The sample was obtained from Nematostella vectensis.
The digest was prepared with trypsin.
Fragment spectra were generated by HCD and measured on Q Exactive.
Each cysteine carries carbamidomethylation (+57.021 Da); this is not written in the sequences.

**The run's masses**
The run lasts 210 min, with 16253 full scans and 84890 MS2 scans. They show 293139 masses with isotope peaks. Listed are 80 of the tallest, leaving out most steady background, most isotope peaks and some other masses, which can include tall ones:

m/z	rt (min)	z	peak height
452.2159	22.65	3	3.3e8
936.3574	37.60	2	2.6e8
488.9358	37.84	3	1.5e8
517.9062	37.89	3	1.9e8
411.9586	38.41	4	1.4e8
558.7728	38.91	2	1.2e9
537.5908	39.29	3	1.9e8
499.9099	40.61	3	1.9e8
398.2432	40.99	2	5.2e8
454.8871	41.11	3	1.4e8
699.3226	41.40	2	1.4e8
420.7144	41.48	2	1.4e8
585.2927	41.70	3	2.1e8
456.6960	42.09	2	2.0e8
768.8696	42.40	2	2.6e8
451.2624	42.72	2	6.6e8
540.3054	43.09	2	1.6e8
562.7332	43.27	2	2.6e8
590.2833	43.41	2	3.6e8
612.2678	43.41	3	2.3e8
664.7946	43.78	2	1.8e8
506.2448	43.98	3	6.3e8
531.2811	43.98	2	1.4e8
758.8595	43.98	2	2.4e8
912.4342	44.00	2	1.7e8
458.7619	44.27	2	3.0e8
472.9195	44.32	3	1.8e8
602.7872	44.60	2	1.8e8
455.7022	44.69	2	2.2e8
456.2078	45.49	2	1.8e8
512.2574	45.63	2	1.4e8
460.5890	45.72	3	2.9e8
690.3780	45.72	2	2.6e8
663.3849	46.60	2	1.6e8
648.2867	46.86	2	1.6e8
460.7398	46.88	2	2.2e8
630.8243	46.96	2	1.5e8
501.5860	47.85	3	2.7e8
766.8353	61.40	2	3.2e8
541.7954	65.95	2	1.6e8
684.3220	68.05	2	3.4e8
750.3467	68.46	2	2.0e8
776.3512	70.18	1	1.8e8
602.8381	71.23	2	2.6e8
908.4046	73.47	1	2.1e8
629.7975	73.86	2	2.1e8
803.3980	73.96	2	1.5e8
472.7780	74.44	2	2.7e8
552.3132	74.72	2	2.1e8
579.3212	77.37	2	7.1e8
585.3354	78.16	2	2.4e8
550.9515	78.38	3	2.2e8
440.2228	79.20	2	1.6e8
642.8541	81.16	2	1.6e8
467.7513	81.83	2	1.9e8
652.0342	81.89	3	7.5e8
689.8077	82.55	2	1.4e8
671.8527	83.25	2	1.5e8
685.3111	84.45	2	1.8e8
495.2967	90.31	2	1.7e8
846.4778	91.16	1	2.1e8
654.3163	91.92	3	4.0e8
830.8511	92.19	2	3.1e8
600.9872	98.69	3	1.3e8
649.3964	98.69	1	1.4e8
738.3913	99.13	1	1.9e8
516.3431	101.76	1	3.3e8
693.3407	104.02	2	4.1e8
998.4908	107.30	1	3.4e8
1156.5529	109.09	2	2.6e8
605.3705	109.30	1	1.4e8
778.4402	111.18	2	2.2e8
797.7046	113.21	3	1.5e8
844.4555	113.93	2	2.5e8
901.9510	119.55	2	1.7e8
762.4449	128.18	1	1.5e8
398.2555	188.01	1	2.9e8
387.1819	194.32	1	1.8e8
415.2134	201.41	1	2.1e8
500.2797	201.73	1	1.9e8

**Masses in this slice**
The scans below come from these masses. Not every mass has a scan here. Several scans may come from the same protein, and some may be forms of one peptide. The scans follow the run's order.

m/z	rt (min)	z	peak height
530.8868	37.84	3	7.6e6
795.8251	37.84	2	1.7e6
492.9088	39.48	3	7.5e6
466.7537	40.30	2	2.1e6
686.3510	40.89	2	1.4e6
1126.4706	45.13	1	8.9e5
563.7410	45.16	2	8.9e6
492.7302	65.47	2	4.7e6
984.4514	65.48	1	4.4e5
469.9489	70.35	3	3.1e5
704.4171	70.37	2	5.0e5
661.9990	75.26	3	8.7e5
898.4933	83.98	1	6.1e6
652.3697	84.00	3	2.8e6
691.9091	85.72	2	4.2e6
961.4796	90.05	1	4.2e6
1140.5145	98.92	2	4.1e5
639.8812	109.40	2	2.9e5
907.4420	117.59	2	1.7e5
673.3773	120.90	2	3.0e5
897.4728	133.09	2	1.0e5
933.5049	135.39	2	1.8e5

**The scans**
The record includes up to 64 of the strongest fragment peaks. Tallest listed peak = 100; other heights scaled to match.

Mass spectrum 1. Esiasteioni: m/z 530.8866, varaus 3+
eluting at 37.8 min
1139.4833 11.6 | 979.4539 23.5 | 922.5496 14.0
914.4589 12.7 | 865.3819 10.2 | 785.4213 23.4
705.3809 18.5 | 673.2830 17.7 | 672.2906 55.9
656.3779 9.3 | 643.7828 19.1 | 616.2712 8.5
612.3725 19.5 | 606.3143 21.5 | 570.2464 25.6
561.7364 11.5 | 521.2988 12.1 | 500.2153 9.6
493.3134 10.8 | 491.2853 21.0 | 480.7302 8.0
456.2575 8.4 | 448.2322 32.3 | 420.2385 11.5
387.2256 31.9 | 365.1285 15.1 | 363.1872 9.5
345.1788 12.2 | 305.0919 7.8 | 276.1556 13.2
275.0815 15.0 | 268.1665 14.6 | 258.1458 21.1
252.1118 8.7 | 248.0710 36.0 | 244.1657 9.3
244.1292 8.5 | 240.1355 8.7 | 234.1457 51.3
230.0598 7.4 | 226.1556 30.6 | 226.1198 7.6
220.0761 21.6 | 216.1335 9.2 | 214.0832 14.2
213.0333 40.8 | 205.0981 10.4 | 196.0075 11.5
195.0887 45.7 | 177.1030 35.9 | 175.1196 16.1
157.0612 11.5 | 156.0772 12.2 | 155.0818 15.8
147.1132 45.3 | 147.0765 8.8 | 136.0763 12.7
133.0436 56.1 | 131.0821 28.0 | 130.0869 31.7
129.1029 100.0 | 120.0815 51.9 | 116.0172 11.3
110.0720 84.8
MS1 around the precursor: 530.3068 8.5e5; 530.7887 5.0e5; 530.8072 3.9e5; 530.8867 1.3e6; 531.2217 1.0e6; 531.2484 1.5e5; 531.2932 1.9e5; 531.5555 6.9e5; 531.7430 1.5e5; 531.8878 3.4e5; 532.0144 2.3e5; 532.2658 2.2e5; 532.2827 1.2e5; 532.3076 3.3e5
Possible sequences: {"SCGFCNCVDKESK": "99%"}
Annotated peaks: 120.0815 immonium F; 129.1029 y1-H2O+; 130.0869 y1-NH3+; 133.0436 immonium C(cam); 147.1132 y1+; 216.1335 y2-H2O+; 220.0761 a2+; 230.0598 b2-H2O+; 234.1457 y2+; 248.0710 b2+; 305.0919 b3+; 345.1788 y3-H2O+; 363.1872 y3+; 365.1285 int CGF; 491.2853 y4+; 561.7364 y9-NH3++; 570.2464 y9++; 606.3143 y5+; 643.7828 y10++; 672.2906 y11++; 705.3809 y6+; 979.4539 y8+; 1139.4833 y9+

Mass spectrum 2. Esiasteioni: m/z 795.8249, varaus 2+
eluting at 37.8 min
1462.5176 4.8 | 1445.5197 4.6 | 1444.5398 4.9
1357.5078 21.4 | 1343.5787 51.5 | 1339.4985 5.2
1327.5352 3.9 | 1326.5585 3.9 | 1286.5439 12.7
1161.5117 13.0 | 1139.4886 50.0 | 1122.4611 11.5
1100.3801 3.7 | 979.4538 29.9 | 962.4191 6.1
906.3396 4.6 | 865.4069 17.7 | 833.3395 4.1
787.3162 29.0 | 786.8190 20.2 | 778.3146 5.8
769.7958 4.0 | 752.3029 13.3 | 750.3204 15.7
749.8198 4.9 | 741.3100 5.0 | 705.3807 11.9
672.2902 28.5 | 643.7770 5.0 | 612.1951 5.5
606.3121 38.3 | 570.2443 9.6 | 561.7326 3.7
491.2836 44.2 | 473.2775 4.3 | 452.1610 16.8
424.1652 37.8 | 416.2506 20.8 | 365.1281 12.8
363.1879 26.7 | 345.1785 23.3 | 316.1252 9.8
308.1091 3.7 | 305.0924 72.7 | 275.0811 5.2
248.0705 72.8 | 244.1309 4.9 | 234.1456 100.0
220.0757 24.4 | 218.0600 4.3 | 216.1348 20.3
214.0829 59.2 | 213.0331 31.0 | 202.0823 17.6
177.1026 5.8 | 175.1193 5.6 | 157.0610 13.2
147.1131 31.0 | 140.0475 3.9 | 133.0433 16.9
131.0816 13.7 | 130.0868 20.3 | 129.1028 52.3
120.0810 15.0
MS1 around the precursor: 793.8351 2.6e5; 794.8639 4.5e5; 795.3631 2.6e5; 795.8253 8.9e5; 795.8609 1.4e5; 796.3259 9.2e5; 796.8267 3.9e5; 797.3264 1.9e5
The same neutral mass as scan 1, in a different charge state and at about the same time. Recurring here: that scan's y4+, y5+, y6+, y8+, y9+, y9++, y10++ and y11++.
Possible sequences: {"SCGFCNCVDKESK": "99%"}
Annotated peaks: 120.0810 immonium F; 129.1028 y1-H2O+; 130.0868 y1-NH3+; 133.0433 immonium C(cam); 147.1131 y1+; 216.1348 y2-H2O+; 218.0600 int CG; 220.0757 a2+; 234.1456 y2+; 244.1309 int DK; 248.0705 b2+; 275.0811 int CN; 305.0924 b3+; 308.1091 int FC; 345.1785 y3-H2O+; 363.1879 y3+; 365.1281 int CGF; 424.1652 a4+; 452.1610 b4+; 473.2775 y4-H2O+; 491.2836 y4+; 561.7326 y9-NH3++; 570.2443 y9++; 606.3121 y5+; 612.1951 b5+; 643.7770 y10++; 672.2902 y11++; 705.3807 y6+; 752.3029 y12++; 786.8190 prec-H2O++; 787.3162 prec-NH3++; 865.4069 y7+; 962.4191 y8-NH3+; 979.4538 y8+; 1122.4611 y9-NH3+; 1139.4886 y9+; 1286.5439 y10+; 1326.5585 y11-NH3+; 1339.4985 b11-H2O+; 1343.5787 y11+; 1357.5078 b11+; 1444.5398 b12+

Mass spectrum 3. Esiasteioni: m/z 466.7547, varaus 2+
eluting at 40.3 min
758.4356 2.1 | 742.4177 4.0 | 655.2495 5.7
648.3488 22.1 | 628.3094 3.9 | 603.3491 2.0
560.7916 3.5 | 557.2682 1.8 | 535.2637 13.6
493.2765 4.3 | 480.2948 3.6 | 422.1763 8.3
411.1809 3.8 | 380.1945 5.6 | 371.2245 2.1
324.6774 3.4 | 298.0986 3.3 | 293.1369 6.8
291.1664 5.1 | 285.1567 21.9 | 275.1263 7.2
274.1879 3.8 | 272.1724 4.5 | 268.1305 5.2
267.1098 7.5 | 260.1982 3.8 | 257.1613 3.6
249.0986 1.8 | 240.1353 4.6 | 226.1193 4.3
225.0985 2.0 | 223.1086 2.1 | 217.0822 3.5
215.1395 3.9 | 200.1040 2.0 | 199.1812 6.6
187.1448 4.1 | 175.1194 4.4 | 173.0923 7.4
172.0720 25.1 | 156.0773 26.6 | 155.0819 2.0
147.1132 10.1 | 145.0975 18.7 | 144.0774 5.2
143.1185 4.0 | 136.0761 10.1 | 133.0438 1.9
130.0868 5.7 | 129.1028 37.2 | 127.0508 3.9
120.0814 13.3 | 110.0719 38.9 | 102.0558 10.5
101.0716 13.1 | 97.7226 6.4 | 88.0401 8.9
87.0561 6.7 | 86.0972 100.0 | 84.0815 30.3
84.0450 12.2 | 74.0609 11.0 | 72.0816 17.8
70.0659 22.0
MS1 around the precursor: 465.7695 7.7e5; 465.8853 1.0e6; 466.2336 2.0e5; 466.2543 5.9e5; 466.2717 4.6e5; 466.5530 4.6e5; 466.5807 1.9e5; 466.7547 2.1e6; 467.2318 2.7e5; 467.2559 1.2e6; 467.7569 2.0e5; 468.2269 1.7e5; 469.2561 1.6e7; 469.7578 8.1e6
Possible sequences: {"NGLLIEHH": "99%"}
Annotated peaks: 84.0450 immonium E-H2O; 86.0972 immonium L/I; 87.0561 a1+; 102.0558 immonium E; 110.0719 immonium H; 144.0774 a2+; 156.0773 y1+; 172.0720 b2+; 249.0986 int EH-H2O; 257.1613 a3+; 267.1098 int EH; 275.1263 y2-H2O+; 285.1567 b3+; 293.1369 y2+; 324.6774 y5++; 380.1945 int IEH; 422.1763 y3+; 493.2765 int LIEH; 535.2637 y4+; 648.3488 y5+

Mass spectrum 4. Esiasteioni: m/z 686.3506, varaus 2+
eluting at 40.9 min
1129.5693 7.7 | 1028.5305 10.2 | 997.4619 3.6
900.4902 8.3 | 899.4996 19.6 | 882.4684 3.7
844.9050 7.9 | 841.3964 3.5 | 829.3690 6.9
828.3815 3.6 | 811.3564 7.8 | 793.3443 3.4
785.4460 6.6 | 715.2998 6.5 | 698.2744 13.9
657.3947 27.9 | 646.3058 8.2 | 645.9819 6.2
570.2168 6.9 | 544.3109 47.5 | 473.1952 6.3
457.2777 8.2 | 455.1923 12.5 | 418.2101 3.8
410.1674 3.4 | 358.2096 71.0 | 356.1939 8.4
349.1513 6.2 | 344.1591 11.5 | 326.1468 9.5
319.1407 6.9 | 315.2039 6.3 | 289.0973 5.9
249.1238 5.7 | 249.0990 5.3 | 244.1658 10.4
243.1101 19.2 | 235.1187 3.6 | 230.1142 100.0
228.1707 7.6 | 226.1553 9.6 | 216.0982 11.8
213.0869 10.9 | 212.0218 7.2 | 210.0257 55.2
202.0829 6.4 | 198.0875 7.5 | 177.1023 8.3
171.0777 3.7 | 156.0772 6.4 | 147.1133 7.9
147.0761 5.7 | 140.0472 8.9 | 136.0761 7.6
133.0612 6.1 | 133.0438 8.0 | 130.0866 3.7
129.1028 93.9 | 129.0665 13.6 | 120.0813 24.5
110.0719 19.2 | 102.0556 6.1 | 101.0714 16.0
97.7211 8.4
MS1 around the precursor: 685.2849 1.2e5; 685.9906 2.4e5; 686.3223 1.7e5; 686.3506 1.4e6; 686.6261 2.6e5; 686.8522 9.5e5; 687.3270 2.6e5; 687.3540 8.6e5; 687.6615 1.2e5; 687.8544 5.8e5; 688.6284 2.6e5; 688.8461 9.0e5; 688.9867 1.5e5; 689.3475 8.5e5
Possible sequences: {"GANTENQISVKPN": "99%"}
Annotated peaks: 101.0714 a2+; 102.0556 immonium E; 129.0665 b2+; 133.0612 y1+; 198.0875 int NT-H2O; 213.0869 y2-NH3+; 216.0982 int NT; 226.1553 int KP; 228.1707 int VK; 230.1142 y2+; 243.1101 b3+; 315.2039 int SVK; 326.1468 b4-H2O+; 344.1591 b4+; 356.1939 int NQI; 358.2096 y3+; 455.1923 b5-H2O+; 457.2777 y4+; 473.1952 b5+; 544.3109 y5+; 570.2168 b6-NH3+; 657.3947 y6+; 698.2744 b7-NH3+; 715.2998 b7+; 785.4460 y7+; 811.3564 b8-NH3+; 828.3815 b8+; 882.4684 y8-NH3+; 899.4996 y8+; 997.4619 b10-NH3+; 1028.5305 y9+; 1129.5693 y10+

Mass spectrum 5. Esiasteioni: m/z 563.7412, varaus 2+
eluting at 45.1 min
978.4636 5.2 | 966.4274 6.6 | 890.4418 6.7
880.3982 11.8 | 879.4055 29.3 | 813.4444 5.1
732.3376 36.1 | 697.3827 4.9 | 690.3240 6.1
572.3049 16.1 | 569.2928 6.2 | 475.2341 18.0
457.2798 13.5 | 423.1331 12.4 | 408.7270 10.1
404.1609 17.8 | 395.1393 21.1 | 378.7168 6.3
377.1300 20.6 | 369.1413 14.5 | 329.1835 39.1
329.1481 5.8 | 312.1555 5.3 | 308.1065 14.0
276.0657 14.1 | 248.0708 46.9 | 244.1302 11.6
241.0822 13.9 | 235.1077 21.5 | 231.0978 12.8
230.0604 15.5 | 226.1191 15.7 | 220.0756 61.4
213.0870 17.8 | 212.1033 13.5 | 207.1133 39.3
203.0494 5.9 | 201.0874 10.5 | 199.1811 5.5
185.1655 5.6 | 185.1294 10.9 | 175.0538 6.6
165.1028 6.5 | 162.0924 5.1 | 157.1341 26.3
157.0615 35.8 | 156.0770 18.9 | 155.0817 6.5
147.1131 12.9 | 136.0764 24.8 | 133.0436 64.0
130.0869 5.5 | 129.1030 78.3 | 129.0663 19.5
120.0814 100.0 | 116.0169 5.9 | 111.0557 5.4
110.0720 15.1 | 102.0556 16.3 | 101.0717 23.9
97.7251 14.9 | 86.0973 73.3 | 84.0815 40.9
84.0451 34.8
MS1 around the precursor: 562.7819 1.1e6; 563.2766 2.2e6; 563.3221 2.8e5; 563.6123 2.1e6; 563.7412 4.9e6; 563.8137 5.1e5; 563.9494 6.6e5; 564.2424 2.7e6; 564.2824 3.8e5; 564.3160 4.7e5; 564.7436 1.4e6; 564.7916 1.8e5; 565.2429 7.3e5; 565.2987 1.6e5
Possible sequences: {"CSFCDKPNV": "99%"}
Annotated peaks: 84.0815 immonium K-NH3; 120.0814 immonium F; 133.0436 a1+; 220.0756 a2+; 230.0604 b2-H2O+; 248.0708 b2+; 312.1555 y3-NH3+; 329.1835 y3+; 377.1300 b3-H2O+; 395.1393 b3+; 404.1609 int CDK; 423.1331 int FCD; 457.2798 y4+; 572.3049 y5+; 732.3376 y6+; 879.4055 y7+

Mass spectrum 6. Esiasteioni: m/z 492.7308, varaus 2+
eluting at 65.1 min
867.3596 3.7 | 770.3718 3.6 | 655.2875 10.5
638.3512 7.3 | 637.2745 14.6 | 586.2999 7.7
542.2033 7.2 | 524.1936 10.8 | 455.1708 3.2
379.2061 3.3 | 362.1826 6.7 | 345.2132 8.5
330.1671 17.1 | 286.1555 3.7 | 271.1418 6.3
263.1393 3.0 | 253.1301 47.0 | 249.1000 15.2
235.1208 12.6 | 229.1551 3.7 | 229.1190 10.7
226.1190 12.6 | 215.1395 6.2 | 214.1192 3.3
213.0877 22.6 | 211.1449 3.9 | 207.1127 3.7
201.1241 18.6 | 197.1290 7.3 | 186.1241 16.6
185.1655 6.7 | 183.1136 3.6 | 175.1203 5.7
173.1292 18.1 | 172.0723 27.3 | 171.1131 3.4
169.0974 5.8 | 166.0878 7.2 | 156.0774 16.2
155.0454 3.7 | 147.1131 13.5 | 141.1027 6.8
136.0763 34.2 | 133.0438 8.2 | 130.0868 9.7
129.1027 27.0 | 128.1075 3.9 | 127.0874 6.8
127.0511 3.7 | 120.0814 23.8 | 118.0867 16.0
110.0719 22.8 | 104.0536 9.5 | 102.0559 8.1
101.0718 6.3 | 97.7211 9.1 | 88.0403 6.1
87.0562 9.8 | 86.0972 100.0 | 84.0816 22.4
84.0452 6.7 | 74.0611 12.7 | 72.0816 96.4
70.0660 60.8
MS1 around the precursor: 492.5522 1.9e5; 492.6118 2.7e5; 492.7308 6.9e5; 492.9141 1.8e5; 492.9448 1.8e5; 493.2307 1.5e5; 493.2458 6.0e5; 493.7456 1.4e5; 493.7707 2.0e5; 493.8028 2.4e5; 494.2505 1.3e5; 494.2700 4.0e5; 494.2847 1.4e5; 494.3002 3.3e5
Possible sequences: {"AMDHSIPDV": "90%"}
Annotated peaks: 70.0660 immonium P; 72.0816 immonium V; 86.0972 immonium L/I; 88.0403 immonium D; 104.0536 immonium M; 110.0719 immonium H; 118.0867 y1+; 173.1292 int SI-CO; 183.1136 int SI-H2O; 201.1241 int SI; 211.1449 int IP; 213.0877 int PD; 330.1671 y3+; 455.1708 b4+; 524.1936 b5-H2O+; 542.2033 b5+; 637.2745 b6-H2O+; 655.2875 b6+; 867.3596 b8+

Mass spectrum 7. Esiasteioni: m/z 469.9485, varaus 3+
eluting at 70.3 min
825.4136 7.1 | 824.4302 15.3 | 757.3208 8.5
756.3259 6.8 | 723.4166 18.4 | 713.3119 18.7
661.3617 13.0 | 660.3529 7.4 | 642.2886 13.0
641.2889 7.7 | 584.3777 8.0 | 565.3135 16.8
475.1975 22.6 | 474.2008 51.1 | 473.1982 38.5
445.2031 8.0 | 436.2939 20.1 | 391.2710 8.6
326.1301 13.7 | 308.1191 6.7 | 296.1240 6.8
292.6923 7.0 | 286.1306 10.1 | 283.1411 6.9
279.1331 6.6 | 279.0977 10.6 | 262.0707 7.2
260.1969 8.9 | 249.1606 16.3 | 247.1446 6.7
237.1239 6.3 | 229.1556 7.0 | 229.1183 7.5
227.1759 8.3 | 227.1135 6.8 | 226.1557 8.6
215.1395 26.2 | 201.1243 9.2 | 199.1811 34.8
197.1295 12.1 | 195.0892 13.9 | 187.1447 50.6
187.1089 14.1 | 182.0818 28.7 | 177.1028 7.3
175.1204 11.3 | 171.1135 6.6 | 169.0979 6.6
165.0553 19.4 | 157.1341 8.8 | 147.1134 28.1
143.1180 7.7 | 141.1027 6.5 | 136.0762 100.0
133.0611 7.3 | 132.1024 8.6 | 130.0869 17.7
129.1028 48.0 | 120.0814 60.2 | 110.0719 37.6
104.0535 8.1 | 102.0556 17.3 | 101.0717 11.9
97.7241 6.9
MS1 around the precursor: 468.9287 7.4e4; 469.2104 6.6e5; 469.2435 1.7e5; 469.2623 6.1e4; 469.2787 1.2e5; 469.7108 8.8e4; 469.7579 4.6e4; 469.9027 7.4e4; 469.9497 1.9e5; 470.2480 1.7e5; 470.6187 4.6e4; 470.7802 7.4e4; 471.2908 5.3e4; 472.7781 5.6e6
Possible sequences: {"KPPLLDNQELIK": "90%"}
Annotated peaks: 101.0717 immonium Q; 102.0556 immonium E; 129.1028 y1-H2O+; 130.0869 y1-NH3+; 147.1134 y1+; 187.1447 y3++; 226.1557 b2+; 260.1969 y2+; 436.2939 b4+

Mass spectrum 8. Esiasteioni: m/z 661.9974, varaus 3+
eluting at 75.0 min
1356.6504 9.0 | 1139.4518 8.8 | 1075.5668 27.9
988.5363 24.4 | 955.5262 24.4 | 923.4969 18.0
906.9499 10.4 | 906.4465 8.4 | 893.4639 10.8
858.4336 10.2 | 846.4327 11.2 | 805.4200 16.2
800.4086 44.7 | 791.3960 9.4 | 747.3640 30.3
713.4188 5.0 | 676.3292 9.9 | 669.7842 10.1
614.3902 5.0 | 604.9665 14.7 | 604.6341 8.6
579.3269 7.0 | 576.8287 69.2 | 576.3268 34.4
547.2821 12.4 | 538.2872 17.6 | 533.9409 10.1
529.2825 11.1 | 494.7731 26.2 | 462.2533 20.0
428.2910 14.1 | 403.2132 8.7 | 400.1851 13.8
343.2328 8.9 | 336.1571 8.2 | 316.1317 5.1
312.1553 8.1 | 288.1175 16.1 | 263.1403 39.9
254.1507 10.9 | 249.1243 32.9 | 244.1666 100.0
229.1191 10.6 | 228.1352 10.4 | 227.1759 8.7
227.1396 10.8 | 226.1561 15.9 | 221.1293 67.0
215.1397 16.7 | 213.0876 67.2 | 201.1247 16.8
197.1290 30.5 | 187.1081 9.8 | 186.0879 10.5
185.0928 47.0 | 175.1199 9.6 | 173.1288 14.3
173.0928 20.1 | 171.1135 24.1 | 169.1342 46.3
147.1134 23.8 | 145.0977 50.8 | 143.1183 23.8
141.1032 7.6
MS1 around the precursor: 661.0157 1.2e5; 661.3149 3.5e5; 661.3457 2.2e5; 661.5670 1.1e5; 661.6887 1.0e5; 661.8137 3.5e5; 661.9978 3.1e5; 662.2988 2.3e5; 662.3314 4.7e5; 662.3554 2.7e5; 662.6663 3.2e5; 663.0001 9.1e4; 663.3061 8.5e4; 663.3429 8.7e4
Possible sequences: {"TAPDPSATHTFEDGTIVPK": "90%"}
Annotated peaks: 145.0977 a2+; 147.1134 y1+; 173.0928 b2+; 226.1561 y2-H2O+; 227.1396 y2-NH3+; 244.1666 y2+; 343.2328 y3+; 604.6341 y17+++; 604.9665 y17+++ M+1; 614.3902 y6+; 791.3960 y15-H2O++; 800.4086 y15++; 906.4465 y17++; 906.9499 y17++ M+1

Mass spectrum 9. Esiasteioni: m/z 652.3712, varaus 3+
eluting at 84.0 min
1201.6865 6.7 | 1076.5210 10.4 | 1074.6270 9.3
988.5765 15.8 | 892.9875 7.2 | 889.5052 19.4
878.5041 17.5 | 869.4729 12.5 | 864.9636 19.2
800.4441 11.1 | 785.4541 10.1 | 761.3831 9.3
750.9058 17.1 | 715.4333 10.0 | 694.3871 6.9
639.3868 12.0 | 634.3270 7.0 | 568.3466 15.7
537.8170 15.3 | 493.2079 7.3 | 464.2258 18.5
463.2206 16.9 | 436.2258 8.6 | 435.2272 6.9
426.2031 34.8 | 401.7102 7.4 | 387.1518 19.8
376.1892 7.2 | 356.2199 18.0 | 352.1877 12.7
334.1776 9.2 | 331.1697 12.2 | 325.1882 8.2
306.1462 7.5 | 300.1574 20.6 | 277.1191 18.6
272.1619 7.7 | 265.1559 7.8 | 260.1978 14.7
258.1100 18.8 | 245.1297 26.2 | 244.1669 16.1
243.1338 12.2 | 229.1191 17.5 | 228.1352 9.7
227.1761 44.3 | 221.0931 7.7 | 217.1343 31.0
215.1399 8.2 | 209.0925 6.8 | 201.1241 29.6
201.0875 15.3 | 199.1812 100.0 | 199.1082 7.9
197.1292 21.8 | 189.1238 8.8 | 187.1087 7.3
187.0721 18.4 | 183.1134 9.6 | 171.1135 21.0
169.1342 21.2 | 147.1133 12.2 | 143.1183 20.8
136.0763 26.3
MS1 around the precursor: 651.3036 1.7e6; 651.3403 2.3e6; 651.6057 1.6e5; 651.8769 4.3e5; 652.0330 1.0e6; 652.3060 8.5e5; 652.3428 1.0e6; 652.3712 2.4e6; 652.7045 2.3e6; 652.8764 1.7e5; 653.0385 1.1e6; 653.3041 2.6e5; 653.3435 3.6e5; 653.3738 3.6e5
Possible sequences: {"LIEVNGQNVVGLKDSEIK": "90%"}
Annotated peaks: 147.1133 y1+; 199.1812 a2+; 227.1761 b2+; 260.1978 y2+; 356.2199 b3+; 750.9058 y14++; 800.4441 y15++; 864.9636 y16++; 889.5052 y8+; 988.5765 y9+; 1201.6865 y11+

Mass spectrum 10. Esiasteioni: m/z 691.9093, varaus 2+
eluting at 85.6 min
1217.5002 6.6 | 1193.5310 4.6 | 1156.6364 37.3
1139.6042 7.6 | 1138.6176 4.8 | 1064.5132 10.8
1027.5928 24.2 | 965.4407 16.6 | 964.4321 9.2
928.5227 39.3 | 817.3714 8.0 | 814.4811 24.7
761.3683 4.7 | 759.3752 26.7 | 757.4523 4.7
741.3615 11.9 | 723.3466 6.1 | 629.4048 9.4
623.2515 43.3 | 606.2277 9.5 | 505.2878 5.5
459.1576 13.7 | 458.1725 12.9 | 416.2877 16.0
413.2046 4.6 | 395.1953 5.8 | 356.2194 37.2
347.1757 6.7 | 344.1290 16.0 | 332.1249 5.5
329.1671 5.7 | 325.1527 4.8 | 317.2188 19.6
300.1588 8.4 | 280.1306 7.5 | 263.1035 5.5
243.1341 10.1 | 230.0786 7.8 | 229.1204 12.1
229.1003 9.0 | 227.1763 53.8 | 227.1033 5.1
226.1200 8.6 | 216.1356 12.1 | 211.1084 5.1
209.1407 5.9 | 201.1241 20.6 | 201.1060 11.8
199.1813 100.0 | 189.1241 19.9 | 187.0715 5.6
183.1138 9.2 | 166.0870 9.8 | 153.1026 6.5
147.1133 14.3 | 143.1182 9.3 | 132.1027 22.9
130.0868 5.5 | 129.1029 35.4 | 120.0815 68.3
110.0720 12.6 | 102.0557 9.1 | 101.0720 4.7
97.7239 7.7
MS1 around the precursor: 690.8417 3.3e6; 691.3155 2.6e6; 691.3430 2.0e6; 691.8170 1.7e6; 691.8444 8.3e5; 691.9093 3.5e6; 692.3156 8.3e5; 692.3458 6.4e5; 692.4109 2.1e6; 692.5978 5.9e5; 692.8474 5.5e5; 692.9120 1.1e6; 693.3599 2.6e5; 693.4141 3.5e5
Relative to scan 9, the neutral mass is about 572.29 Da lighter. Shared peaks include that scan's b2+, b3+ and y1+. Shifted by that mass: scan 9's y8+ to 317.2188 (y3+ here), y9+ to 416.2877 (y4+ here), y11+ to 629.4048 (y6+ here).
Possible sequences: {"LIEVNGQNVVGLK": "99%"}
Annotated peaks: 101.0720 immonium Q; 102.0557 immonium E; 129.1029 y1-H2O+; 130.0868 y1-NH3+; 147.1133 y1+; 199.1813 a2+; 201.1241 int EV-CO; 211.1084 int EV-H2O; 227.1763 b2+; 229.1204 int EV; 243.1341 int IE; 317.2188 y3+; 356.2194 b3+; 416.2877 y4+; 629.4048 y6+; 757.4523 y7+; 814.4811 y8+; 928.5227 y9+; 1027.5928 y10+; 1138.6176 y11-H2O+; 1139.6042 y11-NH3+; 1156.6364 y11+

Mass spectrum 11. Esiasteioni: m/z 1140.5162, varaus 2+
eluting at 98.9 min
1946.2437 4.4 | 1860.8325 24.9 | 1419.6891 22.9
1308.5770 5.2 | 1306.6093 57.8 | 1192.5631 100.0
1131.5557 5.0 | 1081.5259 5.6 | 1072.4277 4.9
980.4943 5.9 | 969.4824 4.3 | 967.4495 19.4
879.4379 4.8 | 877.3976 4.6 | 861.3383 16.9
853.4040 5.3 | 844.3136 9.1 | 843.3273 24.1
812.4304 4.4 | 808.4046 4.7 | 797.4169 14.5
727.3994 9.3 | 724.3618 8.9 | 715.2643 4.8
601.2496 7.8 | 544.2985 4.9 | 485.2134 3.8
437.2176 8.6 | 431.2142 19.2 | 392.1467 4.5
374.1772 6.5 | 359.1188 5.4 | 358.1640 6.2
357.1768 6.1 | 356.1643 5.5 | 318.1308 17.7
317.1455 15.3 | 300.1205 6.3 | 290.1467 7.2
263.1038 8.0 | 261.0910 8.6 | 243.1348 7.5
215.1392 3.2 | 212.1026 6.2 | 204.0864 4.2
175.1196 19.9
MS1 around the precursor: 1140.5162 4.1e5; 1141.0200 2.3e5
Possible sequences: {"EMLEDNEINPQGGETSVFDR": "99%"}
Annotated peaks: 175.1196 y1+; 212.1026 int NP; 215.1392 int LE-CO; 243.1348 int LE; 261.0910 b2+; 263.1038 int FD; 290.1467 y2+; 300.1205 int ETS-H2O; 318.1308 int ETS; 356.1643 b3-H2O+; 357.1768 int NEI; 358.1640 int LED; 359.1188 int EDN; 374.1772 b3+; 437.2176 y3+; 485.2134 b4-H2O+; 715.2643 b6-NH3+; 724.3618 y6+; 843.3273 b7-H2O+; 844.3136 b7-NH3+; 853.4040 y7+; 861.3383 b7+; 967.4495 y9+; 1192.5631 y11+; 1306.6093 y12+; 1419.6891 y13+

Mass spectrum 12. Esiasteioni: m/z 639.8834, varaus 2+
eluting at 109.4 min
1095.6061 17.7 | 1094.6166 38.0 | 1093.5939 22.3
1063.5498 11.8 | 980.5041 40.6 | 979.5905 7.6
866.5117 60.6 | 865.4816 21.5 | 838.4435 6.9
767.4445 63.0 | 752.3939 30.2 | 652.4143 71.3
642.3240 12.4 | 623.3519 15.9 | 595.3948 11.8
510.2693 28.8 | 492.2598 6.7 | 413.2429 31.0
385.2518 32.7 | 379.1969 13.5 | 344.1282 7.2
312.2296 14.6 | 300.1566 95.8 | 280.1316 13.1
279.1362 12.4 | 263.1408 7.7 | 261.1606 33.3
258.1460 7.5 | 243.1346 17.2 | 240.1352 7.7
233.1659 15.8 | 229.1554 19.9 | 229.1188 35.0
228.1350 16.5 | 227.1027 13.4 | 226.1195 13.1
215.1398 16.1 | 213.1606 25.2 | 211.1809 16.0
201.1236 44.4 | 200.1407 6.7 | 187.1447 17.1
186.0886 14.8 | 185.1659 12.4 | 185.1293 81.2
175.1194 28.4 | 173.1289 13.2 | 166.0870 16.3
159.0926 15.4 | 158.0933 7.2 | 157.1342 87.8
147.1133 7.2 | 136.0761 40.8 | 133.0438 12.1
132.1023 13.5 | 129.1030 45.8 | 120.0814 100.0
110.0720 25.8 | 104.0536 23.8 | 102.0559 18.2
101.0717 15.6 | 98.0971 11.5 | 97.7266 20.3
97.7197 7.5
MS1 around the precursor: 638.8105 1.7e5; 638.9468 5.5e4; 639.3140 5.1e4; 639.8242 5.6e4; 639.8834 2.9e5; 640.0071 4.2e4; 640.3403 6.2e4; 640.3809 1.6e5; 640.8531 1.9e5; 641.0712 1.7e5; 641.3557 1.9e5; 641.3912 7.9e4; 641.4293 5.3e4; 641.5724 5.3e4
Possible sequences: {"ALDIVDGPLPLR": "90%"}
Annotated peaks: 157.1342 a2+; 158.0933 y1-NH3+; 175.1194 y1+; 185.1293 b2+; 300.1566 b3+; 385.2518 y3+; 413.2429 b4+; 595.3948 y5+; 652.4143 y6+; 767.4445 y7+; 866.5117 y8+; 979.5905 y9+; 1094.6166 y10+

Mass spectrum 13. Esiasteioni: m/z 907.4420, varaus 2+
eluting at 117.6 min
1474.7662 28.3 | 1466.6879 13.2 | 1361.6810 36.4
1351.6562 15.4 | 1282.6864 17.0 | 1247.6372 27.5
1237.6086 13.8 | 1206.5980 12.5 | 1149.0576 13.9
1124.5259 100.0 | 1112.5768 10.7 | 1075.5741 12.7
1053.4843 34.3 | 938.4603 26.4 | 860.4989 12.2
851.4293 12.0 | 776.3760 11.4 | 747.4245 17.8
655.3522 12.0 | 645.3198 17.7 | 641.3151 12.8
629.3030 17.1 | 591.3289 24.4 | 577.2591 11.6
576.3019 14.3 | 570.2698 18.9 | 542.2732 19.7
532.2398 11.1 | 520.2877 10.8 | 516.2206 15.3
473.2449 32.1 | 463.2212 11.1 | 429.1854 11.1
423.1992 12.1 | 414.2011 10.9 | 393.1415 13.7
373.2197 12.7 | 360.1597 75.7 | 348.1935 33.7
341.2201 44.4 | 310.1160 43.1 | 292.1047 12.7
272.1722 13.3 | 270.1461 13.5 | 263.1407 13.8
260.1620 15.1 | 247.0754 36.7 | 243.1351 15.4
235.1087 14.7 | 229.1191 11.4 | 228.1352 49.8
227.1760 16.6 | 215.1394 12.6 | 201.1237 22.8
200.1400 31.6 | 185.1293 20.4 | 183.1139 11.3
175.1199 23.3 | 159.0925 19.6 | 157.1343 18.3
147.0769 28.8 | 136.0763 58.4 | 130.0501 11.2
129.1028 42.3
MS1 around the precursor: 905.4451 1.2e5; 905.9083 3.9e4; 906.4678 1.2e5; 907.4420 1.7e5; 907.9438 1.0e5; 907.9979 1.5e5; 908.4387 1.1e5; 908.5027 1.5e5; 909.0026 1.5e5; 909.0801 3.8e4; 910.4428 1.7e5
Possible sequences: {"ALYDNIADSADELTFR": "99%"}
Annotated peaks: 136.0763 immonium Y; 157.1343 a2+; 175.1199 y1+; 185.1293 b2+; 348.1935 b3+; 393.1415 int YDN; 414.2011 int DNIA; 463.2212 b4+; 577.2591 b5+; 851.4293 y7+; 938.4603 y8+; 1053.4843 y9+; 1124.5259 y10+; 1237.6086 y11+; 1351.6562 y12+; 1466.6879 y13+

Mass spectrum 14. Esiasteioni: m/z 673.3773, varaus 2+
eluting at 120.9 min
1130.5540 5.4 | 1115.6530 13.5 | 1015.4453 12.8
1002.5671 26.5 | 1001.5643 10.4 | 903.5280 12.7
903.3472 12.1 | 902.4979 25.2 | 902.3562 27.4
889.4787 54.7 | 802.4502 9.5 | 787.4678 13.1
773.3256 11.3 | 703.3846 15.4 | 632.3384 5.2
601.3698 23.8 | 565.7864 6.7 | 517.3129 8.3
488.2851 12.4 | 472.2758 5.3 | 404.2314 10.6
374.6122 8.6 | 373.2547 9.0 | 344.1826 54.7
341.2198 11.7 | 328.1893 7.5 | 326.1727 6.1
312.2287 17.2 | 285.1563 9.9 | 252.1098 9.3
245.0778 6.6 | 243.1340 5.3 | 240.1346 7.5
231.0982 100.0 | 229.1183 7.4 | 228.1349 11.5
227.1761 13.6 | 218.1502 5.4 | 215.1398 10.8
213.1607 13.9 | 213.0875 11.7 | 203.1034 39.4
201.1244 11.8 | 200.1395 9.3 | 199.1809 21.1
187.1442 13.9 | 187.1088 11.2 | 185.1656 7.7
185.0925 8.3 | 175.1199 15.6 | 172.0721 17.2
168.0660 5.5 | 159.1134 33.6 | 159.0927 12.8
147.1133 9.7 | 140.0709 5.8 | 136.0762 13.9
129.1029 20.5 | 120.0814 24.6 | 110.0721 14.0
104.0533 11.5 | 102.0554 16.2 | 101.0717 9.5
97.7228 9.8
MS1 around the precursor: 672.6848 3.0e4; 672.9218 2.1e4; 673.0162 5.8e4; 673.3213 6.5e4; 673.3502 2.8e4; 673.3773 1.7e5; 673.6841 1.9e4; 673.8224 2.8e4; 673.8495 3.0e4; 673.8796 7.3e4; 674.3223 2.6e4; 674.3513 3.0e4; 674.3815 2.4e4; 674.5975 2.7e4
Possible sequences: {"TELISVADLWAK": "99%"}
Annotated peaks: 102.0554 immonium E; 129.1029 y1-H2O+; 147.1133 y1+; 159.0927 immonium W; 200.1395 y2-H2O+; 201.1244 y2-NH3+; 203.1034 a2+; 213.0875 b2-H2O+; 218.1502 y2+; 231.0982 b2+; 326.1727 b3-H2O+; 344.1826 b3+; 404.2314 y3+; 517.3129 y4+; 632.3384 y5+; 703.3846 y6+; 802.4502 y7+; 889.4787 y8+; 1002.5671 y9+; 1115.6530 y10+

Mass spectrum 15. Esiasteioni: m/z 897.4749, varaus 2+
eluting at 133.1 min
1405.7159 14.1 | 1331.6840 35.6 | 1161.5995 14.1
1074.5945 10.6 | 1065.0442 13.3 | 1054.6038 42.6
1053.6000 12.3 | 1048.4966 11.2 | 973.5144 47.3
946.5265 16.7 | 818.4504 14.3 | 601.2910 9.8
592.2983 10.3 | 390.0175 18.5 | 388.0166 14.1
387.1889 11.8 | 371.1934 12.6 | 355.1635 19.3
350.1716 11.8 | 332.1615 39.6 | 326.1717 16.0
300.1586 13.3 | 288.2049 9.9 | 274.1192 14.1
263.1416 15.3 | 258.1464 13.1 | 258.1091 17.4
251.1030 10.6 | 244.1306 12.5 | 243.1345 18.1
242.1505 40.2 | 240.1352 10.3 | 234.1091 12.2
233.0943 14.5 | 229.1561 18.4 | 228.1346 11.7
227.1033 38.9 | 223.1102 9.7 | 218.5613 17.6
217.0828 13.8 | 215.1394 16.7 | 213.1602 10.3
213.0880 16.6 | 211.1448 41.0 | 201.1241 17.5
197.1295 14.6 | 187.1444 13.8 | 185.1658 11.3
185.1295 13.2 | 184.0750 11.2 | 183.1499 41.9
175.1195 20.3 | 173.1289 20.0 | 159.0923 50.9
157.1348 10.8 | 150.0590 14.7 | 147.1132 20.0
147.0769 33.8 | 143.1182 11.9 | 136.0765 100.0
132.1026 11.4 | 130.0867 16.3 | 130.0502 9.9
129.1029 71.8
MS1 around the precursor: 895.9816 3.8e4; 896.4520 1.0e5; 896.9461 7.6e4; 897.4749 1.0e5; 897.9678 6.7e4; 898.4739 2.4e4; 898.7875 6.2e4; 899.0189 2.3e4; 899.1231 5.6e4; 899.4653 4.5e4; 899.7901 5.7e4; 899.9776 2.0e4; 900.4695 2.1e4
Possible sequences: {"YSVLGEAQQILSEAASK": "99%"}
Annotated peaks: 129.1029 y1-H2O+; 130.0867 y1-NH3+; 136.0765 immonium Y; 147.1132 y1+; 223.1102 a2+; 233.0943 b2-H2O+; 251.1030 b2+; 258.1091 int GEA; 300.1586 int LGE; 332.1615 b3-H2O+; 350.1716 b3+; 371.1934 int LGEA; 592.2983 y6+; 946.5265 y9+; 1074.5945 y10+; 1331.6840 y13+

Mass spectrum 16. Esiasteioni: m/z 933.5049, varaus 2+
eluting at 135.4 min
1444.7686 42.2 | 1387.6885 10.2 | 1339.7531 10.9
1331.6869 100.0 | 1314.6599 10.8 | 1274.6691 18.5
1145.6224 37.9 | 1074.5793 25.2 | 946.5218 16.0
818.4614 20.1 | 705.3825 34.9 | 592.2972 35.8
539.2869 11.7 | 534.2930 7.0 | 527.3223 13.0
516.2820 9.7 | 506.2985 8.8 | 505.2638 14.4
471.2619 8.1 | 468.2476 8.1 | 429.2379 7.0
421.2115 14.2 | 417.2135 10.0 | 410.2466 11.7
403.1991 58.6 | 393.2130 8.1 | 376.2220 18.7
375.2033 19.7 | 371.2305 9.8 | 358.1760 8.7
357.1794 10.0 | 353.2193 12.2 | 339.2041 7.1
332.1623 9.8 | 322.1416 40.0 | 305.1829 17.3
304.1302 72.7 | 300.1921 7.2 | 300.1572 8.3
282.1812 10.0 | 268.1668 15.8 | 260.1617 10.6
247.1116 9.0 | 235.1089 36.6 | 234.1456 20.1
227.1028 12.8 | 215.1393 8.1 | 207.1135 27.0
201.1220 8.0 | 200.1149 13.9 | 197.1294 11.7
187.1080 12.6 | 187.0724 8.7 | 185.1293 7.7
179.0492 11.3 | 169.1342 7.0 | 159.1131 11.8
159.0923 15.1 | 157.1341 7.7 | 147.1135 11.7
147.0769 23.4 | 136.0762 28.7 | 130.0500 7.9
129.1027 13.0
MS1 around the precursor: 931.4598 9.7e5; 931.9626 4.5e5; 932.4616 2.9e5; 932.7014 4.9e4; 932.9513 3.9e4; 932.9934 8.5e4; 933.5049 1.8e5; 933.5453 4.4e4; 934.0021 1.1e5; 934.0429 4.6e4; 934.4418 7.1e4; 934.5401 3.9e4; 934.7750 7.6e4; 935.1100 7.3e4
Possible sequences: {"AYSVLGEAQQILSEAASK isolated at M+1": "90%"}
Annotated peaks: 129.1027 y1-H2O+; 136.0762 immonium Y; 147.1135 y1+; 159.1131 int SV-CO; 187.0724 int GE; 187.1080 int SV; 207.1135 a2+; 234.1456 y2+; 235.1089 b2+; 282.1812 int SVL-H2O; 300.1572 int LGE; 300.1921 int SVL; 304.1302 b3-H2O+; 305.1829 y3+; 322.1416 b3+; 376.2220 y4+; 393.2130 a4+; 403.1991 b4-H2O+; 421.2115 b4+; 505.2638 y5+; 506.2985 a5+; 516.2820 b5-H2O+; 534.2930 b5+; 592.2972 y6+; 705.3825 y7+; 818.4614 y8+; 946.5218 y9+; 1074.5793 y10+; 1145.6224 y11+; 1274.6691 y12+; 1314.6599 y13-NH3+; 1331.6869 y13+; 1444.7686 y14+

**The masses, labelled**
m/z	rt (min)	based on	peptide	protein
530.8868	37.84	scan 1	SCGFCNCVDKESK	ShKT domain-containing protein (A7RH73)
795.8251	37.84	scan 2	SCGFCNCVDKESK	ShKT domain-containing protein (A7RH73)
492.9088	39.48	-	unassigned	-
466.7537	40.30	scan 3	NGLLIEHH	PDZ domain-containing protein (A7S2D9)
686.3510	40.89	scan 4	GANTENQISVKPN	Uncharacterized protein (A7S5U6)
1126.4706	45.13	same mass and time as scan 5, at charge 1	CSFCDKPNV	ShKT domain-containing protein (A7RH73)
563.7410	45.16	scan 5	CSFCDKPNV	ShKT domain-containing protein (A7RH73)
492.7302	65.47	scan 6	AMDHSIPDV	PDZ domain-containing protein (A7S2D9)
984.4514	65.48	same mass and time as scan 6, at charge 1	AMDHSIPDV	PDZ domain-containing protein (A7S2D9)
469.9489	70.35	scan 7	KPPLLDNQELIK	Poly [ADP-ribose] polymerase (A7RNW1)
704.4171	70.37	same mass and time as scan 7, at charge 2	KPPLLDNQELIK	Poly [ADP-ribose] polymerase (A7RNW1)
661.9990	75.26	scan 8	TAPDPSATHTFEDGTIVPK	Poly [ADP-ribose] polymerase (A7RNW1)
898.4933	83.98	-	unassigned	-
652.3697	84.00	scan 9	LIEVNGQNVVGLKDSEIK	PDZ domain-containing protein (A7S2D9)
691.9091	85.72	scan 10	LIEVNGQNVVGLK	PDZ domain-containing protein (A7S2D9)
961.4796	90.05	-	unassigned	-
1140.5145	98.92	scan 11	EMLEDNEINPQGGETSVFDR	Poly [ADP-ribose] polymerase (A7RNW1)
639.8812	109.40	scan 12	ALDIVDGPLPLR	Poly [ADP-ribose] polymerase (A7RNW1)
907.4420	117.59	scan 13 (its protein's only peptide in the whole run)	ALYDNIADSADELTFR	SH3 domain-containing protein (A7RHE5) (rests on one peptide)
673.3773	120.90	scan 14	TELISVADLWAK	Uncharacterized protein (A7S5U6)
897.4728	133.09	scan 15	YSVLGEAQQILSEAASK	Poly [ADP-ribose] polymerase (A7RNW1)
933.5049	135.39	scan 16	AYSVLGEAQQILSEAASK isolated at M+1	Poly [ADP-ribose] polymerase (A7RNW1)

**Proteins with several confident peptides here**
- Scans 1, 2 and 5: 2 peptides of ShKT domain-containing protein (NEMVEDRAFT_v1g238243, A7RH73). These scans cover residues 60-72 and 99-107 of its 107 residues.
- Scans 3, 6, 9 and 10: 4 peptides of PDZ domain-containing protein (NEMVEDRAFT_v1g101975, A7S2D9). These scans cover residues 192-217 and 252-260 of its 260 residues.
- Scans 4 and 14: 2 peptides of Uncharacterized protein (NEMVEDRAFT_v1g207263, A7S5U6). These scans cover residues 1136-1148 and 1220-1231 of its 1237 residues.
- Scans 7, 8, 11, 12, 15 and 16: 6 peptides of Poly [ADP-ribose] polymerase (NEMVEDRAFT_v1g88355, A7RNW1). These scans cover residues 213-232, 434-445, 663-680, 702-713 and 908-926 of its 968 residues.